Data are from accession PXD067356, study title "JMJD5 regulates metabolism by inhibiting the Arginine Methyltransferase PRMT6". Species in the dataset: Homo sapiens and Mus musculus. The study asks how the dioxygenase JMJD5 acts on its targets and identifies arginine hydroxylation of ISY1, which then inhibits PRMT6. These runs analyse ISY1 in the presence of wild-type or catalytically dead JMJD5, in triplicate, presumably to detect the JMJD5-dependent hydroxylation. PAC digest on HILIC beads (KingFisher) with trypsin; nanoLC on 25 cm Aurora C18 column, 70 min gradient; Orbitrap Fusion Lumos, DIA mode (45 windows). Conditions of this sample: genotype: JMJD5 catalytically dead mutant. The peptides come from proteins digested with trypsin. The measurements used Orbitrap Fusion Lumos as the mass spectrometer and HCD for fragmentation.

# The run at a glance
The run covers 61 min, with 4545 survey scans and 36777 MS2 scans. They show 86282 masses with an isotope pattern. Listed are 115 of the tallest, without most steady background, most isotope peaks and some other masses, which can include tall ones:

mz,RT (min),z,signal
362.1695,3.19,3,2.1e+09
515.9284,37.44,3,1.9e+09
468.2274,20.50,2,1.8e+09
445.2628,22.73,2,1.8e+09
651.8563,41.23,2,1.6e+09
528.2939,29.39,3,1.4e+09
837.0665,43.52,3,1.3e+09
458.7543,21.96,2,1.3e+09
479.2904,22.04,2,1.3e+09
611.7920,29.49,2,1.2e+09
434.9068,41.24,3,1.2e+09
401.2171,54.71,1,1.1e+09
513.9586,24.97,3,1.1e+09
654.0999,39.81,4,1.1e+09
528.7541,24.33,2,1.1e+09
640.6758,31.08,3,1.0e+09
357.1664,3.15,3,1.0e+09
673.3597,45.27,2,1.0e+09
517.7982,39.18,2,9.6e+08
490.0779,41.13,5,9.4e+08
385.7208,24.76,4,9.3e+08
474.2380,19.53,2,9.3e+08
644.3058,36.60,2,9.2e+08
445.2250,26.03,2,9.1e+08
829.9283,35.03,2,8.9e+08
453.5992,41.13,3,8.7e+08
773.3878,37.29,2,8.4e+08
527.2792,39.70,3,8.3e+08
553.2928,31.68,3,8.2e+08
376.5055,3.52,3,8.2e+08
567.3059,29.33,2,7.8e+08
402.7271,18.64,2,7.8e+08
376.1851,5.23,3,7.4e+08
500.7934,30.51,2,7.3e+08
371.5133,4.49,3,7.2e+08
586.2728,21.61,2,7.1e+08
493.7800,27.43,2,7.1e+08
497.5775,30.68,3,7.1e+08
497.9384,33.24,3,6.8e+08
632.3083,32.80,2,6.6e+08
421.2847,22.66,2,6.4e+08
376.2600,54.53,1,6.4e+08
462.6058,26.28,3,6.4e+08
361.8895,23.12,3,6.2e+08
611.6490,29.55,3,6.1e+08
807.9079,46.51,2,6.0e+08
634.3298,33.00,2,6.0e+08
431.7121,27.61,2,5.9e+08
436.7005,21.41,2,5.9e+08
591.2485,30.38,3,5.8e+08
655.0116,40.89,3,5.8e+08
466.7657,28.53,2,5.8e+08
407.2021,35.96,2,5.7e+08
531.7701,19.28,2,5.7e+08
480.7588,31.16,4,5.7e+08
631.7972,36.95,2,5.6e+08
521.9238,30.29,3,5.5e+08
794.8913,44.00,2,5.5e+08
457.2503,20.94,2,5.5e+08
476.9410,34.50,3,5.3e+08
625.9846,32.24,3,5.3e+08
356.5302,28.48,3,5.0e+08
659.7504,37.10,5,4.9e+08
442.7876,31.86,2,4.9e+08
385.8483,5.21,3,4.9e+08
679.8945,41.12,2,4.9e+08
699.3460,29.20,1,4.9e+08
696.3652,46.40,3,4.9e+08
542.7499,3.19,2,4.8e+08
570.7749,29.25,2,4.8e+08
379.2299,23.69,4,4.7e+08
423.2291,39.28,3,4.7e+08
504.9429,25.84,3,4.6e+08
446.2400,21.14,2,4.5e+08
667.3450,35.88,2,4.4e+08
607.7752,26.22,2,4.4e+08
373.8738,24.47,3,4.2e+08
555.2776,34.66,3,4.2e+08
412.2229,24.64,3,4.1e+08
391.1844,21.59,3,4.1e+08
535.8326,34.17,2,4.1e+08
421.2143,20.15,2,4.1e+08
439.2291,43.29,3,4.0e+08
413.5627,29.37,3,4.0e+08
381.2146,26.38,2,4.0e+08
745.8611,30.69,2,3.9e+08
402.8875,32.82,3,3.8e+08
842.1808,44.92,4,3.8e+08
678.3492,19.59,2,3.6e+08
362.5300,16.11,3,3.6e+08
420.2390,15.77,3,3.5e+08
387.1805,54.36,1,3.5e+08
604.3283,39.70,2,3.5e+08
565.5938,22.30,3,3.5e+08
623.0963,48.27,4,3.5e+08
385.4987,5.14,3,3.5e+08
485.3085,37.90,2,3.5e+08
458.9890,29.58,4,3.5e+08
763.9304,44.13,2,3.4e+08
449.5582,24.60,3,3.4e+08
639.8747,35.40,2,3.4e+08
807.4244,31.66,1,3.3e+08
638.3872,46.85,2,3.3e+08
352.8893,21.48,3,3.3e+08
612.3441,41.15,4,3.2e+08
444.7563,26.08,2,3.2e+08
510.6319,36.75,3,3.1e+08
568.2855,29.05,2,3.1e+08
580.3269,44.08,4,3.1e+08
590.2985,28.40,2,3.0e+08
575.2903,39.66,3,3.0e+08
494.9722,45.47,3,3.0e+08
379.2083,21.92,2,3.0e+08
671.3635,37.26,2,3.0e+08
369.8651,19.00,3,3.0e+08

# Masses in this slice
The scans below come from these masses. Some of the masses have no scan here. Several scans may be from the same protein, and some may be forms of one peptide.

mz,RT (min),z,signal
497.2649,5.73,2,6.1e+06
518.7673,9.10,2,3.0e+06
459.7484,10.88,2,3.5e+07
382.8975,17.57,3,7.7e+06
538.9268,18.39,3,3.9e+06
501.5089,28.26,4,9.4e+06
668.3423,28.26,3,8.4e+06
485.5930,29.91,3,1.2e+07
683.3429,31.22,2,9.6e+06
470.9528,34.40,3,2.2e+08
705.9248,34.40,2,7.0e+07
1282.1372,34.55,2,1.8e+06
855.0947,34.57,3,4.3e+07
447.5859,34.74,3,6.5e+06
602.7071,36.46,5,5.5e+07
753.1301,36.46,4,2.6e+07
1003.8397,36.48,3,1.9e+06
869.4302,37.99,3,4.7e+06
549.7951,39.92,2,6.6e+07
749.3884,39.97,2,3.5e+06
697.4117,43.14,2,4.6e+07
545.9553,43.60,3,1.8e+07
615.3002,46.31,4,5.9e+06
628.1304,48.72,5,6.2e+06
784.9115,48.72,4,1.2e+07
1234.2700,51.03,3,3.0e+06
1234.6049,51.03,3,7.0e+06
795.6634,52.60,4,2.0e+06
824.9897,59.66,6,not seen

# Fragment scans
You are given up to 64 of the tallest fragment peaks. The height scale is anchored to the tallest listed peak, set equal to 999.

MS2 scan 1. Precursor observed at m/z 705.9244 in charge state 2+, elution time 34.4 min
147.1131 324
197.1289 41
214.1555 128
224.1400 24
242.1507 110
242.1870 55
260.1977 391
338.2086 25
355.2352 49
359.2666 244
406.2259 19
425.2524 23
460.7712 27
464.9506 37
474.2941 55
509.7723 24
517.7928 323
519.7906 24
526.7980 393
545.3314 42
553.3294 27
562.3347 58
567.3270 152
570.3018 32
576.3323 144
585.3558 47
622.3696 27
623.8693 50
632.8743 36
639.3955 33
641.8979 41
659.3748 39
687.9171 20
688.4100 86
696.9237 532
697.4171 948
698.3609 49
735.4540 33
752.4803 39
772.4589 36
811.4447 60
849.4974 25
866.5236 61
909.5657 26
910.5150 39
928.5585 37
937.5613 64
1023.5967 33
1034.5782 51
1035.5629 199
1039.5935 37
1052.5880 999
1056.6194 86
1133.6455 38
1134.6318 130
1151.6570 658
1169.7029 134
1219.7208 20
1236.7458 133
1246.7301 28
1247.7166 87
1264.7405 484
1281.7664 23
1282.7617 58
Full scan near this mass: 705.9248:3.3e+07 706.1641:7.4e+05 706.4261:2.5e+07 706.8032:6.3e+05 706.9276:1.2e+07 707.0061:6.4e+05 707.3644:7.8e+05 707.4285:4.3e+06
Fragment matches:
- y1, 147.1131
- a2, 214.1555
- b2-H2O, 224.1400
- b2, 242.1507
- y2-H2O, 242.1870
- y2, 260.1977
- b3-NH3, 338.2086
- b3, 355.2352
- y3, 359.2666
- b7-NH3++, 425.2524
- b8-NH3++, 460.7712
- y4, 474.2941
- b9-H2O++, 517.7928
- b9++, 526.7980
- y5, 545.3314
- b10-H2O++, 567.3270
- b10++, 576.3323
- y10++, 585.3558
- b5-NH3, 622.3696
- b11-H2O++, 623.8693
- b11++, 632.8743
- b5, 639.3955
- y11++, 641.8979
- y6, 659.3748
- prec-H2O++, 696.9237
- prec-NH3++, 697.4171
- b6-NH3, 735.4540
- b6, 752.4803
- y7, 772.4589
- b7-NH3, 849.4974
- b7, 866.5236
- a8, 909.5657
- y8, 928.5585
- b8, 937.5613
- b9-H2O, 1034.5782
- b9-NH3, 1035.5629
- y9-NH3, 1039.5935
- b9, 1052.5880
- y9, 1056.6194
- b10-H2O, 1133.6455
- b10-NH3, 1134.6318
- b10, 1151.6570
- y10, 1169.7029
- a11, 1236.7458
- b11-H2O, 1246.7301
- b11-NH3, 1247.7166
- b11, 1264.7405
Shortlist:
* QLIQRLNADVLK	very high
Source protein: GTPase-activating protein and VPS9 domain-containing protein 1 (GAPVD1, Q14C86)

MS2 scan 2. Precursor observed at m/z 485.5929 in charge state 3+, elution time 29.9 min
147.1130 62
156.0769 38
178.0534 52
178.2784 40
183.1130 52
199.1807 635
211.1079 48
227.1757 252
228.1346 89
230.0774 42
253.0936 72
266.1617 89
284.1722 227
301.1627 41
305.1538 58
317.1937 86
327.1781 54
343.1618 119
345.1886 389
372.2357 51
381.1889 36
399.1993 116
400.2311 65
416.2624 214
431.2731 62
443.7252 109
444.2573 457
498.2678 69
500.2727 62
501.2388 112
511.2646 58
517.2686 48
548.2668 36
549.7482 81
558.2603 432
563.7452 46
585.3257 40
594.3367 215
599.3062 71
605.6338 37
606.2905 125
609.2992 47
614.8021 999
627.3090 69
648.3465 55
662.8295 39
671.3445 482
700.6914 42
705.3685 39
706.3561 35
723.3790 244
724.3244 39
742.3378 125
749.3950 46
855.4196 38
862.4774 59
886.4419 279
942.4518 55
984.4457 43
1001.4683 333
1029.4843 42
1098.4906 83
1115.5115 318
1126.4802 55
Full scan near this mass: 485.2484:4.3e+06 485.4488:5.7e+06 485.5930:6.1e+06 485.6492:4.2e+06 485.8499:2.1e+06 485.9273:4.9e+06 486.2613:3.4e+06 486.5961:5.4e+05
Fragment matches:
- y1, 147.1130
- a2, 199.1807
- b2, 227.1757
- int. LN, 228.1346
- int. ND, 230.0774
- int. LND, 343.1618
- y3, 431.2731
- y6++, 443.7252
- y7++, 501.2388
- y8-NH3++, 549.7482
- y8++, 558.2603
- y4, 594.3367
- y9-NH3++, 606.2905
- y9++, 614.8021
- y10-NH3++, 662.8295
- y10++, 671.3445
- y5-H2O, 705.3685
- y5-NH3, 706.3561
- y5, 723.3790
- y6, 886.4419
- y7-NH3, 984.4457
- y7, 1001.4683
- y8-NH3, 1098.4906
- y8, 1115.5115
Shortlist:
* ILLNDYEYRQK	very high
Source protein: Afadin- and alpha-actinin-binding protein (SSX2IP, Q9Y2D8)
Another precursor seems to contribute: RSTVFGTLHVAHSSSLDEVDHK [z=5] - y2 284.1722, b3 345.1886, y3 399.1993, b4 444.2573, y4 498.2678, y5 627.3090, b6 648.3465, y6 742.3378, b7 749.3950, y7 855.4196, b8 862.4774, y8 942.4518, y9 1029.4843

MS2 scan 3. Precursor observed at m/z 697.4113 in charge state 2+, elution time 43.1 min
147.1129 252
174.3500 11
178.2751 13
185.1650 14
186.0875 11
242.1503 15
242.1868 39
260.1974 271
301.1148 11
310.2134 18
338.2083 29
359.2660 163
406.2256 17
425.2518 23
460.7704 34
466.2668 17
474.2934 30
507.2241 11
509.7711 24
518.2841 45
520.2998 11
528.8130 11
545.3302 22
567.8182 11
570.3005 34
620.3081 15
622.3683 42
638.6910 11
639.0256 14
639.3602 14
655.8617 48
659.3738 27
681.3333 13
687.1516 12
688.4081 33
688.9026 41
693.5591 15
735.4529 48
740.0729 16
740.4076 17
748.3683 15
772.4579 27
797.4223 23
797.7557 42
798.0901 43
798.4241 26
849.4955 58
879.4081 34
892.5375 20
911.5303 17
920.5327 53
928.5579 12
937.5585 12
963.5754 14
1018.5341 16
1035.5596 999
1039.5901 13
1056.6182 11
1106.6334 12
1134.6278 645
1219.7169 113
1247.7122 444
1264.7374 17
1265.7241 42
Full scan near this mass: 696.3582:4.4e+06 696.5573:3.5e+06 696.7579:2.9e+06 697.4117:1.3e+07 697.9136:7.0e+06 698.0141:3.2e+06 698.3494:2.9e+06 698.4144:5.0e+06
Relative to scan 1, the neutral mass is about 17.03 Da lighter. Recurring here: scan 1's y2, y3, y4, y5, y6, y7, y8 and y9. Moved by the same mass: scan 1's b3 to 338.2083, b5 to 622.3683, b6 to 735.4529, b7 to 849.4955, b8 to 920.5327.
Fragment matches:
- y1, 147.1129
- int. NA, 186.0875
- int. IQ, 242.1503
- y2-H2O, 242.1868
- y2, 260.1974
- int. NAD, 301.1148
- a3, 310.2134
- b3, 338.2083
- y3, 359.2660
- b7++, 425.2518
- b8++, 460.7704
- b4, 466.2668
- y4, 474.2934
- b9-NH3++, 509.7711
- b9++, 518.2841
- y9-NH3++, 520.2998
- y9++, 528.8130
- y5, 545.3302
- b10++, 567.8182
- b5, 622.3683
- y6, 659.3738
- prec-H2O++, 688.4081
- prec-NH3++, 688.9026
- b6, 735.4529
- y7, 772.4579
- b7, 849.4955
- a8, 892.5375
- y8-NH3, 911.5303
- b8, 920.5327
- y8, 928.5579
- b9-NH3, 1018.5341
- b9, 1035.5596
- y9-NH3, 1039.5901
- y9, 1056.6182
- a10, 1106.6334
- b10, 1134.6278
- a11, 1219.7169
- b11, 1247.7122
Shortlist:
* (-17.03)-QLIQRLNADVLK	very high
Source protein: GTPase-activating protein and VPS9 domain-containing protein 1 (GAPVD1, Q14C86)

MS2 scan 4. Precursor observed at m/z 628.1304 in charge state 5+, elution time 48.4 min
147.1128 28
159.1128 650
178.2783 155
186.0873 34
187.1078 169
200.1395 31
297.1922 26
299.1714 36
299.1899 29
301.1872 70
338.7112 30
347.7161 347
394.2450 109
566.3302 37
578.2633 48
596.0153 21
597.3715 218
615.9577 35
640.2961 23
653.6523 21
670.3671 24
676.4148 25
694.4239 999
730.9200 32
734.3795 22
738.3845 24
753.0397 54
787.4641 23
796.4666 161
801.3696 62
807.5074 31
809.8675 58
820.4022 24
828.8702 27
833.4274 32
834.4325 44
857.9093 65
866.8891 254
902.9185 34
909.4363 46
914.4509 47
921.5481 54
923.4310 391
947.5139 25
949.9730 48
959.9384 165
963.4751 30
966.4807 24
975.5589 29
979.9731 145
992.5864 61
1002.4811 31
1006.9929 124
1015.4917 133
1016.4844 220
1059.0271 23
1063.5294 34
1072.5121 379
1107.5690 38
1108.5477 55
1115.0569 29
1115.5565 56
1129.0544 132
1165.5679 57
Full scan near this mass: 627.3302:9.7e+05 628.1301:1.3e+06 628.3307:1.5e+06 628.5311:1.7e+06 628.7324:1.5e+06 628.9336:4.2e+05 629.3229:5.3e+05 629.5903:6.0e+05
Fragment matches:
- y1, 147.1128
- a2, 159.1128
- int. AN, 186.0873
- b2, 187.1078
- int. AK, 200.1395
- int. PAK, 297.1922
- int. LAN, 299.1714
- y6++, 299.1899
- y3, 301.1872
- y7++, 347.7161
- int. PPAK, 394.2450
- y6, 597.3715
- b17+++, 640.2961
- y7, 694.4239
- y8, 807.5074
- b16++, 902.9185
- y9, 921.5481
- b17++, 959.9384
- y10-NH3, 975.5589
- y10, 992.5864
- b18++, 1016.4844
- b20++, 1108.5477
- b21++, 1165.5679
Shortlist:
* SVMSGDQLREDRMALDNLLANLPPAKPGK	high
Source protein: GTPase-activating protein and VPS9 domain-containing protein 1 (GAPVD1, Q14C86)

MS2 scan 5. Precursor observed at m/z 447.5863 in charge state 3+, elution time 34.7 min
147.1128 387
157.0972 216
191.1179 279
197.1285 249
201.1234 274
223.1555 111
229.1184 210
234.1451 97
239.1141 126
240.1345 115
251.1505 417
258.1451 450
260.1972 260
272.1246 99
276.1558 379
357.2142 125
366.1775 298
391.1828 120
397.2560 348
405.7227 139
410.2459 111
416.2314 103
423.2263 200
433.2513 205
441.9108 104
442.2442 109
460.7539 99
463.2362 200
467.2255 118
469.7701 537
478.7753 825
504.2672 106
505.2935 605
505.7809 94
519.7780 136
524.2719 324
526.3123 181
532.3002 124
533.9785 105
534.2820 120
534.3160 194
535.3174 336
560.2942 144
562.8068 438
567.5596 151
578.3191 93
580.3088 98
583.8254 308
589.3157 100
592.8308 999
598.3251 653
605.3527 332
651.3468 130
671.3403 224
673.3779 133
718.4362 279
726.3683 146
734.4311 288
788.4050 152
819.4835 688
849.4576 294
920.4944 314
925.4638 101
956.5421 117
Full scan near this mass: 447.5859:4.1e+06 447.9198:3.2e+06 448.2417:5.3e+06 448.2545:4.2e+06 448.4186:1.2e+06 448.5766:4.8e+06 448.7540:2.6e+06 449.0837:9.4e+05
Fragment matches:
- y1, 147.1128
- b1, 157.0972
- int. DI-CO, 201.1234
- int. IH-CO, 223.1555
- int. DI, 229.1184
- int. HT, 239.1141
- int. IH, 251.1505
- y2, 260.1972
- b2, 272.1246
- a3, 357.2142
- int. DIH, 366.1775
- y3, 397.2560
- y7++, 410.2459
- prec-NH3+++, 441.9108
- prec-NH3+++ isotope, 442.2442
- int. DIHT, 467.2255
- y8-H2O++, 469.7701
- y8++, 478.7753
- y9-H2O++, 526.3123
- y4, 534.3160
- y9++, 535.3174
- y10-H2O++, 583.8254
- y10++, 592.8308
- y5, 605.3527
- y6, 718.4362
- y7, 819.4835
- y8, 956.5421
Shortlist:
* (+43.01)-LDIHTLAHHLK	high
Source protein: GTPase-activating protein and VPS9 domain-containing protein 1 (GAPVD1, Q14C86)

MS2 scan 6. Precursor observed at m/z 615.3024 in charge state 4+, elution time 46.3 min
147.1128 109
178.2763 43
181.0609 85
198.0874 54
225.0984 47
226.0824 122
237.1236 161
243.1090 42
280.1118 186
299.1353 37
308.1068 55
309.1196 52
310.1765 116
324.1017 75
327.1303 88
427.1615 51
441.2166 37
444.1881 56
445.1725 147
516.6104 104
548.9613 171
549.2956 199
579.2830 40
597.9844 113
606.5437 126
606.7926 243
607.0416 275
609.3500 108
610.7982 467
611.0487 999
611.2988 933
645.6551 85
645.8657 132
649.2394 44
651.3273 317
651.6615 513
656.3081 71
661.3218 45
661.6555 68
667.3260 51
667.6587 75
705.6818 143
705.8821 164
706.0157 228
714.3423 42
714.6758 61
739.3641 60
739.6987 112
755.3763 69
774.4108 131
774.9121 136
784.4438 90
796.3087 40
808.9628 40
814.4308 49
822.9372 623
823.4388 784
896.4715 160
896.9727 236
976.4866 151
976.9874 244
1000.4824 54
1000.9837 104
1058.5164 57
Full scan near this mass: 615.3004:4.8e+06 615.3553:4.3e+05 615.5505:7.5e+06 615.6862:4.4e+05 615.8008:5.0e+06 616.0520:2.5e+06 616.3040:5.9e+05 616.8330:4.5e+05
Fragment matches:
- y1, 147.1128
- b2-H2O, 225.0984
- b2-NH3, 226.0824
- b2, 243.1090
- int. C(+57.02)F-CO, 280.1118
- int. C(+57.02)F, 308.1068
- y2, 310.1765
- int. YC(+57.02), 324.1017
- b3-NH3, 327.1303
- y3, 441.2166
- y12+++, 516.6104
- y13+++, 548.9613
- y13+++ isotope, 549.2956
- y14+++, 597.9844
- prec-H2O++++, 610.7982
- prec-NH3++++, 611.0487
- prec-NH3++++ isotope, 611.2988
- b5-H2O, 649.2394
- y15+++, 651.3273
- y15+++ isotope, 651.6615
- y5, 656.3081
- y16+++, 705.6818
- y11++, 705.8821
- y16+++ isotope, 706.0157
- y17+++, 739.3641
- y17+++ isotope, 739.6987
- y6, 755.3763
- y12++, 774.4108
- y12++ isotope, 774.9121
- b6-H2O, 796.3087
- y13-NH3++, 814.4308
- y13++, 822.9372
- y13++ isotope, 823.4388
- y14++, 896.4715
- y14++ isotope, 896.9727
- y15++, 976.4866
- y15++ isotope, 976.9874
- b16-H2O++, 1000.4824
- b16-NH3++, 1000.9837
Shortlist:
* QNTYC(+57.02)FPHSLRWIVSQMYK	very high
Source protein: GTPase-activating protein and VPS9 domain-containing protein 1 (GAPVD1, Q14C86)

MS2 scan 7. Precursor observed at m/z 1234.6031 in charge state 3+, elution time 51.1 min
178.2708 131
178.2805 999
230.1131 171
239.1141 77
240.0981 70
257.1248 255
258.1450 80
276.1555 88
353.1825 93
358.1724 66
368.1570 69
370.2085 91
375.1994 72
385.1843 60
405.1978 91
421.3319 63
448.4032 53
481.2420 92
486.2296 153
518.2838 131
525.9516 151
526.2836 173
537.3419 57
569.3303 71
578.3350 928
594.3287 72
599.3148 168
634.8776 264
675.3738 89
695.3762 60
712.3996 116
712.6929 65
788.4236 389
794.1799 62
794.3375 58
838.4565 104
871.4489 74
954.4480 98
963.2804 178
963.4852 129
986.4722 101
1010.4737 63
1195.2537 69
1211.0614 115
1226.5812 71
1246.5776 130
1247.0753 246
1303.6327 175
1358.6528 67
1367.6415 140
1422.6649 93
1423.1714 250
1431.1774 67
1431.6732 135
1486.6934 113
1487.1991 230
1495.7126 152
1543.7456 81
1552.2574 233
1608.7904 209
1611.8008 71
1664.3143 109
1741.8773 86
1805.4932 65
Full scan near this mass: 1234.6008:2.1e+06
Fragment matches: no ion series assigned
Shortlist: no reliable match

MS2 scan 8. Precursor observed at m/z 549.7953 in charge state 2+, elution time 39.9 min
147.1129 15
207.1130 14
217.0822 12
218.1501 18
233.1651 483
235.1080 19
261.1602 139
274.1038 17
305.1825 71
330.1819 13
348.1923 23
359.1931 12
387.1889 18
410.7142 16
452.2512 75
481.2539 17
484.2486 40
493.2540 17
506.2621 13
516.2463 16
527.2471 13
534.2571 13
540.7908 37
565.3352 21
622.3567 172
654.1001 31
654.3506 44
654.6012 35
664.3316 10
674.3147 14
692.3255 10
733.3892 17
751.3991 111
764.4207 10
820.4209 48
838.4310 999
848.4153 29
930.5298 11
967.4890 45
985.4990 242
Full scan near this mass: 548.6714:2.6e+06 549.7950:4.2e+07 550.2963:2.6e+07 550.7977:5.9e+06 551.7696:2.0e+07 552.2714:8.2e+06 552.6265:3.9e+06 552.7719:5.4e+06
Fragment matches:
- y1, 147.1129
- int. FS-CO, 207.1130
- int. SE, 217.0822
- y2, 218.1501
- a2, 233.1651
- int. FS, 235.1080
- b2, 261.1602
- int. SEG, 274.1038
- y3, 305.1825
- b3-H2O, 330.1819
- b3, 348.1923
- int. SEGL, 387.1889
- y8-H2O++, 410.7142
- y4, 452.2512
- y9-H2O++, 484.2486
- y9++, 493.2540
- a5, 506.2621
- b5-H2O, 516.2463
- b5, 534.2571
- prec-H2O++, 540.7908
- y5, 565.3352
- y6, 622.3567
- y7-H2O, 733.3892
- y7, 751.3991
- y8-H2O, 820.4209
- y8, 838.4310
- y9-H2O, 967.4890
- y9, 985.4990
Shortlist:
* LFSEGLFSAK	very high
Source protein: GTPase-activating protein and VPS9 domain-containing protein 1 (GAPVD1, Q14C86)

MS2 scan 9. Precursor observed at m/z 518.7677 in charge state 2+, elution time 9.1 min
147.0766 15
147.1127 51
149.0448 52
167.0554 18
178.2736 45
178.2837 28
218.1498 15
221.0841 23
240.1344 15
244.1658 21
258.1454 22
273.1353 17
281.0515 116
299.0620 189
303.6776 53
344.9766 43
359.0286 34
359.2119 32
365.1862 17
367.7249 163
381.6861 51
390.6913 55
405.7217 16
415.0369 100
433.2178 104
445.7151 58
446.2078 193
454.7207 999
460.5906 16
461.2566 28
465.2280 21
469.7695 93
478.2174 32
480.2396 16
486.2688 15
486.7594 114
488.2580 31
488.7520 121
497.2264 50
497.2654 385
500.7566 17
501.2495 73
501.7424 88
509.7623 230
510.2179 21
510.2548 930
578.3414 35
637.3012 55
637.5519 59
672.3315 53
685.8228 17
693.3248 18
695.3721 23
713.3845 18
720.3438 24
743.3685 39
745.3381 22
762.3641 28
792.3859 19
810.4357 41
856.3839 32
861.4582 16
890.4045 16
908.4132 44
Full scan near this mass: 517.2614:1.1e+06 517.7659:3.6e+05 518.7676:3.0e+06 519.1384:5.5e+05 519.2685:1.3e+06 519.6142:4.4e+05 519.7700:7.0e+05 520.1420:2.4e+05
Fragment matches:
- y1, 147.1127
- y2-NH3, 258.1454
- y5-NH3++, 359.2119
- y5++, 367.7249
- b6++, 381.6861
- b7++, 445.7151
- prec-H2O++, 509.7623
- prec-NH3++, 510.2548
- y4, 578.3414
- b6-NH3, 745.3381
- b6, 762.3641
Shortlist:
* (+43.01)-GSDRFRQK	low
Source protein: GTPase-activating protein and VPS9 domain-containing protein 1 (GAPVD1, Q14C86), if the peptide is right

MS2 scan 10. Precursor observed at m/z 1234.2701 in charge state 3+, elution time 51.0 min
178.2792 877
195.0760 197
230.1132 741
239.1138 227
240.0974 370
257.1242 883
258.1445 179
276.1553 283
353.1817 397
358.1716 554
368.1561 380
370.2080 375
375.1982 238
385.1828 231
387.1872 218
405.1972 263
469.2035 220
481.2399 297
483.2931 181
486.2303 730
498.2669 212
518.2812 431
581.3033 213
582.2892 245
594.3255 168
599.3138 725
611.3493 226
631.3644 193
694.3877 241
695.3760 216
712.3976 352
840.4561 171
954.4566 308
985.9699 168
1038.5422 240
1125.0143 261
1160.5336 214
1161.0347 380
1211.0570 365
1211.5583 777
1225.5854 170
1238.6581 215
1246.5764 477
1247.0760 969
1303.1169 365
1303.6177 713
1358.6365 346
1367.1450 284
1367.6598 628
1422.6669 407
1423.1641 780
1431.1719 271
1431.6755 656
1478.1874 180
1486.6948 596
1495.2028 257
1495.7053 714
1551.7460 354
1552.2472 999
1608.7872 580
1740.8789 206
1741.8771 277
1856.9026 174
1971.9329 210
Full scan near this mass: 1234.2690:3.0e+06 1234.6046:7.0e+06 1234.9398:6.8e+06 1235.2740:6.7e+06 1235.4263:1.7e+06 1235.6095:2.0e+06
Fragment matches:
- b2, 230.1132
- int. QQ, 257.1242
- y2-H2O, 258.1445
- y2, 276.1553
- b3, 358.1716
- int. QQL, 370.2080
- int. QQQ, 385.1828
- y3-H2O, 387.1872
- y3, 405.1972
- b4-NH3, 469.2035
- int. QQLL, 483.2931
- b4, 486.2303
- int. QQQL, 498.2669
- y4, 518.2812
- b5-H2O, 581.3033
- b5-NH3, 582.2892
- b5, 599.3138
- y5, 631.3644
- b6-H2O, 694.3877
- b6-NH3, 695.3760
- b6, 712.3976
- b7, 840.4561
- y7, 954.4566
- y16++, 985.9699
- y18++, 1125.0143
- y19++, 1160.5336
- y19++ isotope, 1161.0347
- y20++, 1211.0570
- y20++ isotope, 1211.5583
- y9, 1225.5854
- y21++, 1246.5764
- y21++ isotope, 1247.0760
- y22++, 1303.1169
- y22++ isotope, 1303.6177
- y23-NH3++, 1358.6365
- y23++, 1367.1450
- y24-NH3++, 1422.6669
- y24-NH3++ isotope, 1423.1641
- y24++, 1431.1719
- y24++ isotope, 1431.6755
- y25-NH3++, 1486.6948
- y25++, 1495.2028
- y25++ isotope, 1495.7053
- y26++, 1551.7460
- y26++ isotope, 1552.2472
- y14, 1740.8789
- y14 isotope, 1741.8771
Shortlist:
* TQQQLLQQQLATAYDDDTTSLLRDC(+57.02)YLLEEK	very high
Source protein: Afadin- and alpha-actinin-binding protein (SSX2IP, Q9Y2D8)

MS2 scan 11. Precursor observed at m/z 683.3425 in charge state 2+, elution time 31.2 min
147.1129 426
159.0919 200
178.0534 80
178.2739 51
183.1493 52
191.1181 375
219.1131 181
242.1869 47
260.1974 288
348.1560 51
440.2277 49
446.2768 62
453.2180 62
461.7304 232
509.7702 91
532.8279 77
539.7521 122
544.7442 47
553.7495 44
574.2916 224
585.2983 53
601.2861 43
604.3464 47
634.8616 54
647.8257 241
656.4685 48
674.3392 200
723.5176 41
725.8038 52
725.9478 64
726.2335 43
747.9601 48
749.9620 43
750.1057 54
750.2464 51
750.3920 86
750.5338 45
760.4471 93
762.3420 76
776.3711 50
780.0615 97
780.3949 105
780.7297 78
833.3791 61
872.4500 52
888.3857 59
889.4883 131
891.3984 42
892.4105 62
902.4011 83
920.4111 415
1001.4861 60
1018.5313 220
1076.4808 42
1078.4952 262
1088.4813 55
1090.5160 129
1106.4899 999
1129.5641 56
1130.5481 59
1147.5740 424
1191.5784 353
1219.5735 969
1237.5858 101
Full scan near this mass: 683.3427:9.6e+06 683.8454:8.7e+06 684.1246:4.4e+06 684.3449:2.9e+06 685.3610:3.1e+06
Fragment matches:
- y1, 147.1129
- imm W, 159.0919
- a2, 191.1181
- b2, 219.1131
- y2-H2O, 242.1869
- y2, 260.1974
- b3, 348.1560
- y3, 446.2768
- y8++, 509.7702
- b9-H2O++, 544.7442
- b9++, 553.7495
- y9++, 574.2916
- b10-H2O++, 601.2861
- y5, 604.3464
- y10++, 647.8257
- prec-H2O++, 674.3392
- y6, 760.4471
- b6, 762.3420
- b7, 833.3791
- y7, 889.4883
- a8, 892.4105
- b8-H2O, 902.4011
- b8, 920.4111
- y8, 1018.5313
- a9, 1078.4952
- b9-H2O, 1088.4813
- b9, 1106.4899
- y9-H2O, 1129.5641
- y9-NH3, 1130.5481
- y9, 1147.5740
- a10, 1191.5784
- b10, 1219.5735
Shortlist:
* AFEEERASWLK	very high
Source protein: Afadin- and alpha-actinin-binding protein (SSX2IP, Q9Y2D8)

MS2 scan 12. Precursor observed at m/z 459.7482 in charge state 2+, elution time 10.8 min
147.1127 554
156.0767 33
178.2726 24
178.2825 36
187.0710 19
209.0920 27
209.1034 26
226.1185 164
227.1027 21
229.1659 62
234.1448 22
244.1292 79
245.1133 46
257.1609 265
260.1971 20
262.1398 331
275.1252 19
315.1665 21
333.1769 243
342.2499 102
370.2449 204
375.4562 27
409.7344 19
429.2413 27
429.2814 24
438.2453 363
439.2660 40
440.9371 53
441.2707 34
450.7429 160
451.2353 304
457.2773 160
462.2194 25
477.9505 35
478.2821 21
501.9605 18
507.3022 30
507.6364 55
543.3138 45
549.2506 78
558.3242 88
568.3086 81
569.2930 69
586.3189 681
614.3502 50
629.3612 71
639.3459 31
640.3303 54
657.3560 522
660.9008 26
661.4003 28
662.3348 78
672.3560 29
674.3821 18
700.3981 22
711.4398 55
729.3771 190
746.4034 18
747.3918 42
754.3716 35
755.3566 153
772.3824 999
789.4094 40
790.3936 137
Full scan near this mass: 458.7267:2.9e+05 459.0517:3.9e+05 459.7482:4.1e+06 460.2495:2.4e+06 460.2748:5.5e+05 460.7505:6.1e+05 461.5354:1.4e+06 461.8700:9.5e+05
Fragment matches: no ion series assigned
Shortlist: none found

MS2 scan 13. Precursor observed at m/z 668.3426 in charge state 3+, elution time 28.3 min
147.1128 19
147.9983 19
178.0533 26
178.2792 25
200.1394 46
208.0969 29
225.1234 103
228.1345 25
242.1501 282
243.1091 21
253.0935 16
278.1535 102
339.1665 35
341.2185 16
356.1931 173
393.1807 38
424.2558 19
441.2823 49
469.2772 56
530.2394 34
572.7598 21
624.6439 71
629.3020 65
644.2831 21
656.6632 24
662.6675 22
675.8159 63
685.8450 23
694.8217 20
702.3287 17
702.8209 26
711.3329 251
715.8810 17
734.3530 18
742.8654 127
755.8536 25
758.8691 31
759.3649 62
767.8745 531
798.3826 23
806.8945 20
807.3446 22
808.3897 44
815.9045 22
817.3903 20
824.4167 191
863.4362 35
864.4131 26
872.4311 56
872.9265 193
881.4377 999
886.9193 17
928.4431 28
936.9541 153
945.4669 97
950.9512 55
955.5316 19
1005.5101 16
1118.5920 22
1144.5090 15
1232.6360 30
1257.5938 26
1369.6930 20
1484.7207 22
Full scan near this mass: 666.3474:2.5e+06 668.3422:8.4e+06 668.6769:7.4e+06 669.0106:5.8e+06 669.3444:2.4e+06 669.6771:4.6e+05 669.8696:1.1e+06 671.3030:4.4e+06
Fragment matches:
- y1, 147.1128
- int. NI-CO, 200.1394
- b2-NH3, 225.1234
- int. NI, 228.1345
- b2, 242.1501
- int. QN, 243.1091
- int. HD, 253.0935
- y2, 278.1535
- b3-NH3, 339.1665
- int. NII, 341.2185
- b3, 356.1931
- y3, 393.1807
- a4, 441.2823
- b4, 469.2772
- y4, 530.2394
- y5, 644.2831
- prec-NH3+++, 662.6675
- y11++, 675.8159
- y12-H2O++, 702.3287
- y12-NH3++, 702.8209
- y12++, 711.3329
- y13-H2O++, 758.8691
- y13-NH3++, 759.3649
- y13++, 767.8745
- y6, 807.3446
- y14-NH3++, 815.9045
- y14++, 824.4167
- b15++, 863.4362
- y15-H2O++, 872.4311
- y15-NH3++, 872.9265
- y15++, 881.4377
- y16-NH3++, 936.9541
- y16++, 945.4669
Shortlist:
* LQNIIASRATQYNHDMK	very high
Source protein: Afadin- and alpha-actinin-binding protein (SSX2IP, Q9Y2D8)

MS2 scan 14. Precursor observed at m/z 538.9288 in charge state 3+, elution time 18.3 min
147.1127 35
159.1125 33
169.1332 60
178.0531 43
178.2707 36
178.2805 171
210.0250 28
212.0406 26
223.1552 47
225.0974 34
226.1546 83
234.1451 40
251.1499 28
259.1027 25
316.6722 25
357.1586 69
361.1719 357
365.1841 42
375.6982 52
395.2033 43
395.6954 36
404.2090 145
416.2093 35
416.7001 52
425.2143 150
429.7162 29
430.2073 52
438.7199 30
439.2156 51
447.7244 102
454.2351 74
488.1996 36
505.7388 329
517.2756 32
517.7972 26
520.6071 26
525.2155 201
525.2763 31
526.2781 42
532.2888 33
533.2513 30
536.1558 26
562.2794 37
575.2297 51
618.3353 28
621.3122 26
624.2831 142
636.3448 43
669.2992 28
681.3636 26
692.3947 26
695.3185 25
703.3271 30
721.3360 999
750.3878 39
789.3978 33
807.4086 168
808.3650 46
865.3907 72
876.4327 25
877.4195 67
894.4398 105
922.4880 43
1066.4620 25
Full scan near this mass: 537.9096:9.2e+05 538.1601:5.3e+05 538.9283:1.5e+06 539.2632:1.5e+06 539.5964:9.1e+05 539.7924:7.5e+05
Fragment matches:
- y1, 147.1127
- int. HS, 225.0974
- b2, 226.1546
- y2, 234.1451
- int. SNG, 259.1027
- int. PVC(+57.02), 357.1586
- y6++, 361.1719
- y3, 365.1841
- b7++, 375.6982
- b8-H2O++, 395.2033
- b8-NH3++, 395.6954
- b8++, 404.2090
- b9-H2O++, 438.7199
- b9-NH3++, 439.2156
- b9++, 447.7244
- int. PVC(+57.02)M, 488.1996
- y4, 525.2155
- b5-NH3, 532.2888
- prec-NH3+++, 533.2513
- int. PVC(+57.02)MS, 575.2297
- b6-H2O, 618.3353
- y5, 624.2831
- b6, 636.3448
- y13++, 695.3185
- y6-H2O, 703.3271
- y6, 721.3360
- b7, 750.3878
- b8-H2O, 789.3978
- b8, 807.4086
- y7, 808.3650
- y8, 865.3907
- b9-H2O, 876.4327
- b9-NH3, 877.4195
- b9, 894.4398
- y10, 1066.4620
Shortlist:
* KPHSVSNGSPVC(+57.02)MSK	very high
Source protein: Afadin- and alpha-actinin-binding protein (SSX2IP, Q9Y2D8)

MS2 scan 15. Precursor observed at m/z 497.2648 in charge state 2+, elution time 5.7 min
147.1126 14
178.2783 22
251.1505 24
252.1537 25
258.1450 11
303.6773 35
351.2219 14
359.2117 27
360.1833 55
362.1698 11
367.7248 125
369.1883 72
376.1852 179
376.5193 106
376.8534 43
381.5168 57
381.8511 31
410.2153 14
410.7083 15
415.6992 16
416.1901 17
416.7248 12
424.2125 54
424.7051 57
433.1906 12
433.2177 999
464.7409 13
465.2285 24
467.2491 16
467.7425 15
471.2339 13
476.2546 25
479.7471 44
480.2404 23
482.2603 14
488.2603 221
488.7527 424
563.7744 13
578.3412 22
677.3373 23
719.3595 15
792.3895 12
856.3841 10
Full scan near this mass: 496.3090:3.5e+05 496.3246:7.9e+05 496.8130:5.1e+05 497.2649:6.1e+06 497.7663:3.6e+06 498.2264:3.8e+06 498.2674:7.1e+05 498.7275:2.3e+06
Fragment matches:
- y1, 147.1126
- y2-NH3, 258.1450
- y5-NH3++, 359.2117
- b6++, 360.1833
- y5++, 367.7248
- b7-NH3++, 415.6992
- b4, 416.1901
- y6-NH3++, 416.7248
- b7++, 424.2125
- prec-H2O++, 488.2603
- prec-NH3++, 488.7527
- y4, 578.3412
- b6, 719.3595
Shortlist:
* GSDRFRQK	high
Source protein: GTPase-activating protein and VPS9 domain-containing protein 1 (GAPVD1, Q14C86)

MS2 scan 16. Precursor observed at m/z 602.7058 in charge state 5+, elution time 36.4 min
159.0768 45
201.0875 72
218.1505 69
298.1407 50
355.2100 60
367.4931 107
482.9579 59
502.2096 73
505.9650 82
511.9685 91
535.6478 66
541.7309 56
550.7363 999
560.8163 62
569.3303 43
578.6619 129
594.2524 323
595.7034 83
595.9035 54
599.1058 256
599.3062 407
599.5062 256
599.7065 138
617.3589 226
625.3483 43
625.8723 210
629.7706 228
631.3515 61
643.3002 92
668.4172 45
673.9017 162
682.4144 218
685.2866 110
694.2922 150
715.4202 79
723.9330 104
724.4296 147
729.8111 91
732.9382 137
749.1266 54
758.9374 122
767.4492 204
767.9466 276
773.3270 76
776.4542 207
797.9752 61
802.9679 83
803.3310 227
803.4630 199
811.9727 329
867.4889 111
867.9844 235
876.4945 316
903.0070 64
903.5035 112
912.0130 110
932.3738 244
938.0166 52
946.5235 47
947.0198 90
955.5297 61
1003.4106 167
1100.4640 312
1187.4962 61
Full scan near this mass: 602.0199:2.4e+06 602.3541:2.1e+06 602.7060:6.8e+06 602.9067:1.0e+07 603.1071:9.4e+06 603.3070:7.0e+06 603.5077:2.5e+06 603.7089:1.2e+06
Fragment matches:
- int. SA, 159.0768
- int. AE, 201.0875
- y2, 218.1505
- int. PAE, 298.1407
- y3, 355.2100
- y9+++, 367.4931
- y8++, 502.2096
- y9-H2O++, 541.7309
- y9++, 550.7363
- b9-NH3++, 560.8163
- b9++, 569.3303
- y10++, 594.2524
- prec-H2O^5, 599.1058
- prec-NH3^5, 599.3062
- prec-NH3^5 isotope, 599.5062
- prec-NH3^5 2nd isotope, 599.7065
- b10-NH3++, 617.3589
- b10++, 625.8723
- y11++, 629.7706
- y5, 643.3002
- b11-NH3++, 673.9017
- b11++, 682.4144
- y12-H2O++, 685.2866
- y12++, 694.2922
- b12-H2O++, 723.9330
- b12-NH3++, 724.4296
- y13++, 729.8111
- b12++, 732.9382
- b13-H2O++, 767.4492
- b13-NH3++, 767.9466
- y14++, 773.3270
- b13++, 776.4542
- b14-H2O++, 802.9679
- y6, 803.3310
- b14-NH3++, 803.4630
- b14++, 811.9727
- b15-H2O++, 867.4889
- b15-NH3++, 867.9844
- b15++, 876.4945
- b16-H2O++, 903.0070
- b16-NH3++, 903.5035
- b16++, 912.0130
- y7, 932.3738
- b17-H2O++, 946.5235
- b17-NH3++, 947.0198
- b17++, 955.5297
- y8, 1003.4106
- y9, 1100.4640
- y10, 1187.4962
Shortlist:
* QQRINLDRLIITSAEASPAEC(+57.02)C(+57.02)QHAK	very high
Source protein: GTPase-activating protein and VPS9 domain-containing protein 1 (GAPVD1, Q14C86)

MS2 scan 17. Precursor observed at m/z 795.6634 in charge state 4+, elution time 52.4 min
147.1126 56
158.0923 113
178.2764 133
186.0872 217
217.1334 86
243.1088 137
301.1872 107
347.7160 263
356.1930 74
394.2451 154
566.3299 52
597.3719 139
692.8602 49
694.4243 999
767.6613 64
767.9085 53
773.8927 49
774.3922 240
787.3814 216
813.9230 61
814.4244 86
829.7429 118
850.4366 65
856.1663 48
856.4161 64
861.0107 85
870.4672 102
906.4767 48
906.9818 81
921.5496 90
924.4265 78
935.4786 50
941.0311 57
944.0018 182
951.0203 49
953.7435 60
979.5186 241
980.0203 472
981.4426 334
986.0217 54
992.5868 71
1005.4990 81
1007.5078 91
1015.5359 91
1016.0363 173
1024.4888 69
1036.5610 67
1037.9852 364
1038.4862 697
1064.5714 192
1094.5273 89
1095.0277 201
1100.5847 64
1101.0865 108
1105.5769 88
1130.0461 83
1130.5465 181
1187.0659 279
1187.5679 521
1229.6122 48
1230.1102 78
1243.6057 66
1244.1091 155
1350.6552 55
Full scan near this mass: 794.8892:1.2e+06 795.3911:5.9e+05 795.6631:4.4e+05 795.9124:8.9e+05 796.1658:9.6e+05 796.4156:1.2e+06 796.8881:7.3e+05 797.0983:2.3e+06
Fragment matches: no ion series assigned
Shortlist: no confident match

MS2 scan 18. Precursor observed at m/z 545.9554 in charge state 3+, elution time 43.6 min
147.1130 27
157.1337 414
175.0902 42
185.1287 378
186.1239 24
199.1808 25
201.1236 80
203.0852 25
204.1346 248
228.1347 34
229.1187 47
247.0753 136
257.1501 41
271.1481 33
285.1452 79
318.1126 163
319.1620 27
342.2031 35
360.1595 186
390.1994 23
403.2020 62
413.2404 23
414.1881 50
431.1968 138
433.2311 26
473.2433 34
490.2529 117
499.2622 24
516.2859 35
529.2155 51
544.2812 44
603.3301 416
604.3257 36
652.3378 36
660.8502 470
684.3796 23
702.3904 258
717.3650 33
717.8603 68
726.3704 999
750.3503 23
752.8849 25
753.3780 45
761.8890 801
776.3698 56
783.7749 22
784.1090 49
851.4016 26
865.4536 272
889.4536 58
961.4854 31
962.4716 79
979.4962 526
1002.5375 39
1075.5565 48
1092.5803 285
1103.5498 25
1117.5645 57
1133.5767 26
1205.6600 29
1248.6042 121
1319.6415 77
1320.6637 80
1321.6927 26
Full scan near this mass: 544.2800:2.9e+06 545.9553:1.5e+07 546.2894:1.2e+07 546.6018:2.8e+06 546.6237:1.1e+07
Fragment matches:
- y1, 147.1130
- a2, 157.1337
- int. AM-CO, 175.0902
- b2, 185.1287
- y2-H2O, 186.1239
- int. DI-CO, 201.1236
- int. AM, 203.0852
- y2, 204.1346
- int. LN, 228.1347
- int. DI, 229.1187
- int. MD, 247.0753
- int. AMD, 318.1126
- y3, 319.1620
- int. DIL, 342.2031
- int. MDI, 360.1595
- y4, 390.1994
- a4, 403.2020
- b4, 431.1968
- y8++, 433.2311
- int. MDIL, 473.2433
- y9++, 490.2529
- a5, 516.2859
- b5, 544.2812
- y12-NH3++, 652.3378
- y12++, 660.8502
- y7-H2O, 684.3796
- y7, 702.3904
- y13-H2O++, 717.3650
- y13-NH3++, 717.8603
- y13++, 726.3704
- y14-H2O++, 752.8849
- y14-NH3++, 753.3780
- y14++, 761.8890
- y8, 865.4536
- y9-H2O, 961.4854
- y9-NH3, 962.4716
- y9, 979.4962
- y10-NH3, 1075.5565
- y10, 1092.5803
- y11, 1205.6600
Shortlist:
* IAMDILNYVGRADGK	very high
Source protein: Afadin- and alpha-actinin-binding protein (SSX2IP, Q9Y2D8)

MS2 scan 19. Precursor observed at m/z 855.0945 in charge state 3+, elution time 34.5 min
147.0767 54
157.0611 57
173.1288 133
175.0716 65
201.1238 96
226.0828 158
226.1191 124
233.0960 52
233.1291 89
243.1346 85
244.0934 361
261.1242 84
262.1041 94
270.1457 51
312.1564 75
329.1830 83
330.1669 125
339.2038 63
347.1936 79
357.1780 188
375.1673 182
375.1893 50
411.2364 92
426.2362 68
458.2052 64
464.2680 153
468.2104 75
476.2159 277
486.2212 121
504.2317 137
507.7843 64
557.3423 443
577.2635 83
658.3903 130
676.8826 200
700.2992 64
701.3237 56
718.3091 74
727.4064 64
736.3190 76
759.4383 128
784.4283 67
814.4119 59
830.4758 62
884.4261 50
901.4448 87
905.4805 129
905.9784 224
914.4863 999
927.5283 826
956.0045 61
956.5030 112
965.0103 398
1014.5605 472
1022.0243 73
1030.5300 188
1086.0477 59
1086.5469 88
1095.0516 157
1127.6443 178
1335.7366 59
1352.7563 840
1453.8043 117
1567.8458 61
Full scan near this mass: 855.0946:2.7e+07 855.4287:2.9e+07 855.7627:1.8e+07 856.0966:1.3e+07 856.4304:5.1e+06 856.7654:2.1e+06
Fragment matches:
- a2, 147.0767
- b2-H2O, 157.0611
- int. SL-CO, 173.1288
- b2, 175.0716
- int. SL, 201.1238
- int. PQ, 226.1191
- int. MT, 233.0960
- int. PY-CO, 233.1291
- int. LE, 243.1346
- b3-H2O, 244.0934
- int. PY, 261.1242
- b3, 262.1041
- int. PAT, 270.1457
- int. SLE-H2O, 312.1564
- int. QLS, 329.1830
- int. SLE, 330.1669
- int. PQL, 339.2038
- a4, 347.1936
- b4-H2O, 357.1780
- int. PYN, 375.1673
- b4, 375.1893
- int. PANK, 411.2364
- int. PQLS, 426.2362
- y9++, 464.2680
- int. TPYN, 476.2159
- b5-H2O, 486.2212
- b5, 504.2317
- y10++, 507.7843
- y5, 557.3423
- y6, 658.3903
- y13++, 676.8826
- int. PYNTPQ, 701.3237
- b7-H2O, 718.3091
- y14++, 727.4064
- b7, 736.3190
- y7, 759.4383
- y15++, 784.4283
- y8, 830.4758
- y17-H2O++, 905.4805
- y17-NH3++, 905.9784
- y17++, 914.4863
- y9, 927.5283
- y18-H2O++, 956.0045
- y18-NH3++, 956.5030
- y18++, 965.0103
- y10, 1014.5605
- y19-NH3++, 1022.0243
- y19++, 1030.5300
- y20-H2O++, 1086.0477
- y20-NH3++, 1086.5469
- y20++, 1095.0516
- y11, 1127.6443
- y13-NH3, 1335.7366
- y13, 1352.7563
- y14, 1453.8043
- y15, 1567.8458
Shortlist:
* SSSLEMTPYNTPQLSPATTPANKK	very high
Source protein: GTPase-activating protein and VPS9 domain-containing protein 1 (GAPVD1, Q14C86)

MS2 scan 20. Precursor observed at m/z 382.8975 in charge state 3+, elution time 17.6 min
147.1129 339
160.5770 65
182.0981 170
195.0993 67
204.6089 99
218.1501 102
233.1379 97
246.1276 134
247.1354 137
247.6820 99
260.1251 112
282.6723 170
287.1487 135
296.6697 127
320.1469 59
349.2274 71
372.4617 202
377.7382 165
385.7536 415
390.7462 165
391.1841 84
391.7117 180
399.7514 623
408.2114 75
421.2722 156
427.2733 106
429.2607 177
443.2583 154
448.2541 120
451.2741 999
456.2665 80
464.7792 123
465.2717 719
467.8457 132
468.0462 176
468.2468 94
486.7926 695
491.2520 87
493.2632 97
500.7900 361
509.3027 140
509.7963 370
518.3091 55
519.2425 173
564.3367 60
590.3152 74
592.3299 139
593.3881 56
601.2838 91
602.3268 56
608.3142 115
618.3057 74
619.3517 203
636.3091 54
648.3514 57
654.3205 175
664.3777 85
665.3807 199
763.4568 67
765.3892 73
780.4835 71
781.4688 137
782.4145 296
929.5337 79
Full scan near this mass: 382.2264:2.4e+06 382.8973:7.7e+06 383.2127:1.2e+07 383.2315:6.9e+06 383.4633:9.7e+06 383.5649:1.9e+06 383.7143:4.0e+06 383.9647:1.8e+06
Fragment matches:
- y1, 147.1129
- y2, 218.1501
- int. AST, 260.1251
- b6++, 349.2274
- b7-H2O++, 390.7462
- b7++, 399.7514
- b8-H2O++, 456.2665
- b8++, 465.2717
- b9++, 500.7900
- b5-NH3, 593.3881
- b7-H2O, 780.4835
- b7-NH3, 781.4688
- b8, 929.5337
Shortlist:
* LRRIASTMAK	very high
Source protein: Helicase SRCAP (SRCAP, Q6ZRS2)

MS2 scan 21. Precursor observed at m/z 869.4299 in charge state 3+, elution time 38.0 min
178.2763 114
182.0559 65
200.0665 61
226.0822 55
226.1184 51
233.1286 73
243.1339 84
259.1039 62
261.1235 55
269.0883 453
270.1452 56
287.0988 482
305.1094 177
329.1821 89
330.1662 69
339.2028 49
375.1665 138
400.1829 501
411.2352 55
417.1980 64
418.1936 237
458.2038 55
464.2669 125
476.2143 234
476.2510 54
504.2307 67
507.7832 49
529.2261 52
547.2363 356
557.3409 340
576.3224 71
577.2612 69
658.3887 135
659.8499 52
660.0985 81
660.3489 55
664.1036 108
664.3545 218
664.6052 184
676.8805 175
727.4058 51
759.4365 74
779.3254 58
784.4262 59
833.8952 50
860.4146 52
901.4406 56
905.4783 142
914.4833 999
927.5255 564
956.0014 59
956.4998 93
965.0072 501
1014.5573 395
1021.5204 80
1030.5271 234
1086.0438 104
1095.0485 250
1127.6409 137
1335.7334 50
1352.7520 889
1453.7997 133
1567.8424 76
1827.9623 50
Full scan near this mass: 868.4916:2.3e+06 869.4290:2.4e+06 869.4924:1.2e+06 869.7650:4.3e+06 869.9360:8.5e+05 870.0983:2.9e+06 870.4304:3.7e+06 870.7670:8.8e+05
Relative to scan 19, the neutral mass is about 43.01 Da heavier. Shared peaks include that scan's y14, y14++, y15, y15++, y17++, y18++, y19++ and y20++. Shifted by that mass: that scan's b3 to 305.1094, b4 to 418.1936, b5 to 547.2363, b7 to 779.3254.
Fragment matches:
- b2-H2O, 200.0665
- int. PQ, 226.1184
- int. PY-CO, 233.1286
- int. LE, 243.1339
- int. PY, 261.1235
- int. PAT, 270.1452
- b3-H2O, 287.0988
- b3, 305.1094
- int. QLS, 329.1821
- int. SLE, 330.1662
- int. PQL, 339.2028
- int. PYN, 375.1665
- b4-H2O, 400.1829
- int. PANK, 411.2352
- int. SSLE, 417.1980
- b4, 418.1936
- y9++, 464.2669
- int. TPYN, 476.2143
- y10++, 507.7832
- b5-H2O, 529.2261
- b5, 547.2363
- y5, 557.3409
- y6, 658.3887
- y13++, 676.8805
- y14++, 727.4058
- y7, 759.4365
- b7, 779.3254
- y15++, 784.4262
- y17-H2O++, 905.4783
- y17++, 914.4833
- y9, 927.5255
- y18-H2O++, 956.0014
- y18-NH3++, 956.4998
- y18++, 965.0072
- y10, 1014.5573
- y19-H2O++, 1021.5204
- y19++, 1030.5271
- y20-H2O++, 1086.0438
- y20++, 1095.0485
- y11, 1127.6409
- y13-NH3, 1335.7334
- y13, 1352.7520
- y14, 1453.7997
- y15, 1567.8424
- y17, 1827.9623
Shortlist:
* (+43.01)-SSSLEMTPYNTPQLSPATTPANKK	high
Source protein: GTPase-activating protein and VPS9 domain-containing protein 1 (GAPVD1, Q14C86)

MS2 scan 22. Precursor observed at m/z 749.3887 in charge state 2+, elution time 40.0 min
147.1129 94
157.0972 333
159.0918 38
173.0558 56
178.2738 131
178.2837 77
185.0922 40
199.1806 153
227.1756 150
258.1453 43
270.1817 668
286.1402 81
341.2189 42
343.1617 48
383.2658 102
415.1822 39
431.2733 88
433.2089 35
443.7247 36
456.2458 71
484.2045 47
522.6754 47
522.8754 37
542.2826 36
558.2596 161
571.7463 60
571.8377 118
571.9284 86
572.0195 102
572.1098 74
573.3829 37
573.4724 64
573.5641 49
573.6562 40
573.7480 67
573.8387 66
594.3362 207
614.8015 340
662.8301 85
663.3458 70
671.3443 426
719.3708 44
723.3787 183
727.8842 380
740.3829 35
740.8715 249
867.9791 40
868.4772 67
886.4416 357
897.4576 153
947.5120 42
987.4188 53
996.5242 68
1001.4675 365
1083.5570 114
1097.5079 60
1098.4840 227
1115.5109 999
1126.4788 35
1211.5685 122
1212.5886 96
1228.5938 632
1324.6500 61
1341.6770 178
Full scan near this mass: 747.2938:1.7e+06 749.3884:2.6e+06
Compared with scan 2, this peptide measures about 43.01 Da heavier. The peaks in common include that scan's y5, y6, y6++, y7, y8, y8++, y9++ and y10++. Moved by the same mass: scan 2's b2 to 270.1817.
Fragment matches:
- y1, 147.1129
- b1, 157.0972
- int. LL-CO, 199.1806
- int. LL, 227.1756
- y2-NH3, 258.1453
- b2, 270.1817
- int. LLN, 341.2189
- int. LND, 343.1617
- b3, 383.2658
- y3, 431.2733
- y6++, 443.7247
- int. LLND, 456.2458
- y8++, 558.2596
- y4, 594.3362
- y9++, 614.8015
- y10-NH3++, 662.8301
- y10++, 671.3443
- y5, 723.3787
- prec-H2O++, 740.3829
- prec-NH3++, 740.8715
- y6, 886.4416
- y7, 1001.4675
- y8-H2O, 1097.5079
- y8-NH3, 1098.4840
- y8, 1115.5109
- y9-NH3, 1211.5685
- y9, 1228.5938
- y10-NH3, 1324.6500
- y10, 1341.6770
Shortlist:
* (+43.01)-ILLNDYEYRQK	high
Source protein: Afadin- and alpha-actinin-binding protein (SSX2IP, Q9Y2D8)

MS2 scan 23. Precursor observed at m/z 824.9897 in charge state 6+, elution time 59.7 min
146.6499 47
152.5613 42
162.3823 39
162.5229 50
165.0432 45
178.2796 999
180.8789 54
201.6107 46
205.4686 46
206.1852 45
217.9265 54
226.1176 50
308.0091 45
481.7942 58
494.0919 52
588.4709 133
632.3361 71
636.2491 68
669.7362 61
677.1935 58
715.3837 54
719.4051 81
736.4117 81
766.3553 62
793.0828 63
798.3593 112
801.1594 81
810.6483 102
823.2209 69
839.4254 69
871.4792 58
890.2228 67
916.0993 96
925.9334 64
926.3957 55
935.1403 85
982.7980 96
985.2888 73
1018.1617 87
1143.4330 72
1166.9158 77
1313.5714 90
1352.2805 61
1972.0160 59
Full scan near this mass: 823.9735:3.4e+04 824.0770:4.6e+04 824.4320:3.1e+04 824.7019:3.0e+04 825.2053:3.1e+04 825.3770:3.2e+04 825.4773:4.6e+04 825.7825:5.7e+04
Fragment matches: no ion series assigned
Shortlist: unknown

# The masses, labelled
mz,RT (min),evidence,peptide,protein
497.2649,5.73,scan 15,GSDRFRQK,GAPVD1
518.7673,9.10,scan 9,(+43.01)-GSDRFRQK (uncertain),"GAPVD1, if the peptide is right"
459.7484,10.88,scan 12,unknown,-
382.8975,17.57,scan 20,LRRIASTMAK,SRCAP
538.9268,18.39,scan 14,KPHSVSNGSPVC(+57.02)MSK,SSX2IP
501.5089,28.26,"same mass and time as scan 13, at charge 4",LQNIIASRATQYNHDMK,SSX2IP
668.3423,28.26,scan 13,LQNIIASRATQYNHDMK,SSX2IP
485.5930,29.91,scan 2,ILLNDYEYRQK,SSX2IP
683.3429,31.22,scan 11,AFEEERASWLK,SSX2IP
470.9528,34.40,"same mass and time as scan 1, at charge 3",QLIQRLNADVLK,GAPVD1
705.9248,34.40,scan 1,QLIQRLNADVLK,GAPVD1
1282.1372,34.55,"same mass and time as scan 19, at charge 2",SSSLEMTPYNTPQLSPATTPANKK,GAPVD1
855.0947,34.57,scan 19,SSSLEMTPYNTPQLSPATTPANKK,GAPVD1
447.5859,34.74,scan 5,(+43.01)-LDIHTLAHHLK,GAPVD1
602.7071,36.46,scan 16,QQRINLDRLIITSAEASPAEC(+57.02)C(+57.02)QHAK,GAPVD1
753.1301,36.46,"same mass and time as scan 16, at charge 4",QQRINLDRLIITSAEASPAEC(+57.02)C(+57.02)QHAK,GAPVD1
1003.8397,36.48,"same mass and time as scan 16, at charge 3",QQRINLDRLIITSAEASPAEC(+57.02)C(+57.02)QHAK,GAPVD1
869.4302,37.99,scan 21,(+43.01)-SSSLEMTPYNTPQLSPATTPANKK,GAPVD1
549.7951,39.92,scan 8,LFSEGLFSAK,GAPVD1
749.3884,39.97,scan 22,(+43.01)-ILLNDYEYRQK,SSX2IP
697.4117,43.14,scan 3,(-17.03)-QLIQRLNADVLK,GAPVD1
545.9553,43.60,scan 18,IAMDILNYVGRADGK,SSX2IP
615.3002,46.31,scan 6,QNTYC(+57.02)FPHSLRWIVSQMYK,GAPVD1
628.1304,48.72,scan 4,SVMSGDQLREDRMALDNLLANLPPAKPGK,GAPVD1
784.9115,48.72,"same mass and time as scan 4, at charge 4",SVMSGDQLREDRMALDNLLANLPPAKPGK,GAPVD1
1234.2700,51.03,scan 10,TQQQLLQQQLATAYDDDTTSLLRDC(+57.02)YLLEEK,SSX2IP
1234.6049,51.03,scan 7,unknown,-
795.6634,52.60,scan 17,unknown,-
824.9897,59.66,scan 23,unknown,-

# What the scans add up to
- Scans 1, 3, 4, 5, 6, 8, 15, 16, 19 and 21: 8 peptides of GTPase-activating protein and VPS9 domain-containing protein 1 (GAPVD1, Q14C86). These scans cover residues 4-14, 25-36, 50-75, 184-193, 239-246, 271-289 and 423-475 of its 1478 residues. Scan 9 may belong here too.
- Scans 2, 10, 11, 13, 14, 18 and 22: 6 peptides of Afadin- and alpha-actinin-binding protein (SSX2IP, Q9Y2D8). These scans cover residues 183-199, 224-238, 258-268, 399-429, 466-476 and 518-532 of its 614 residues.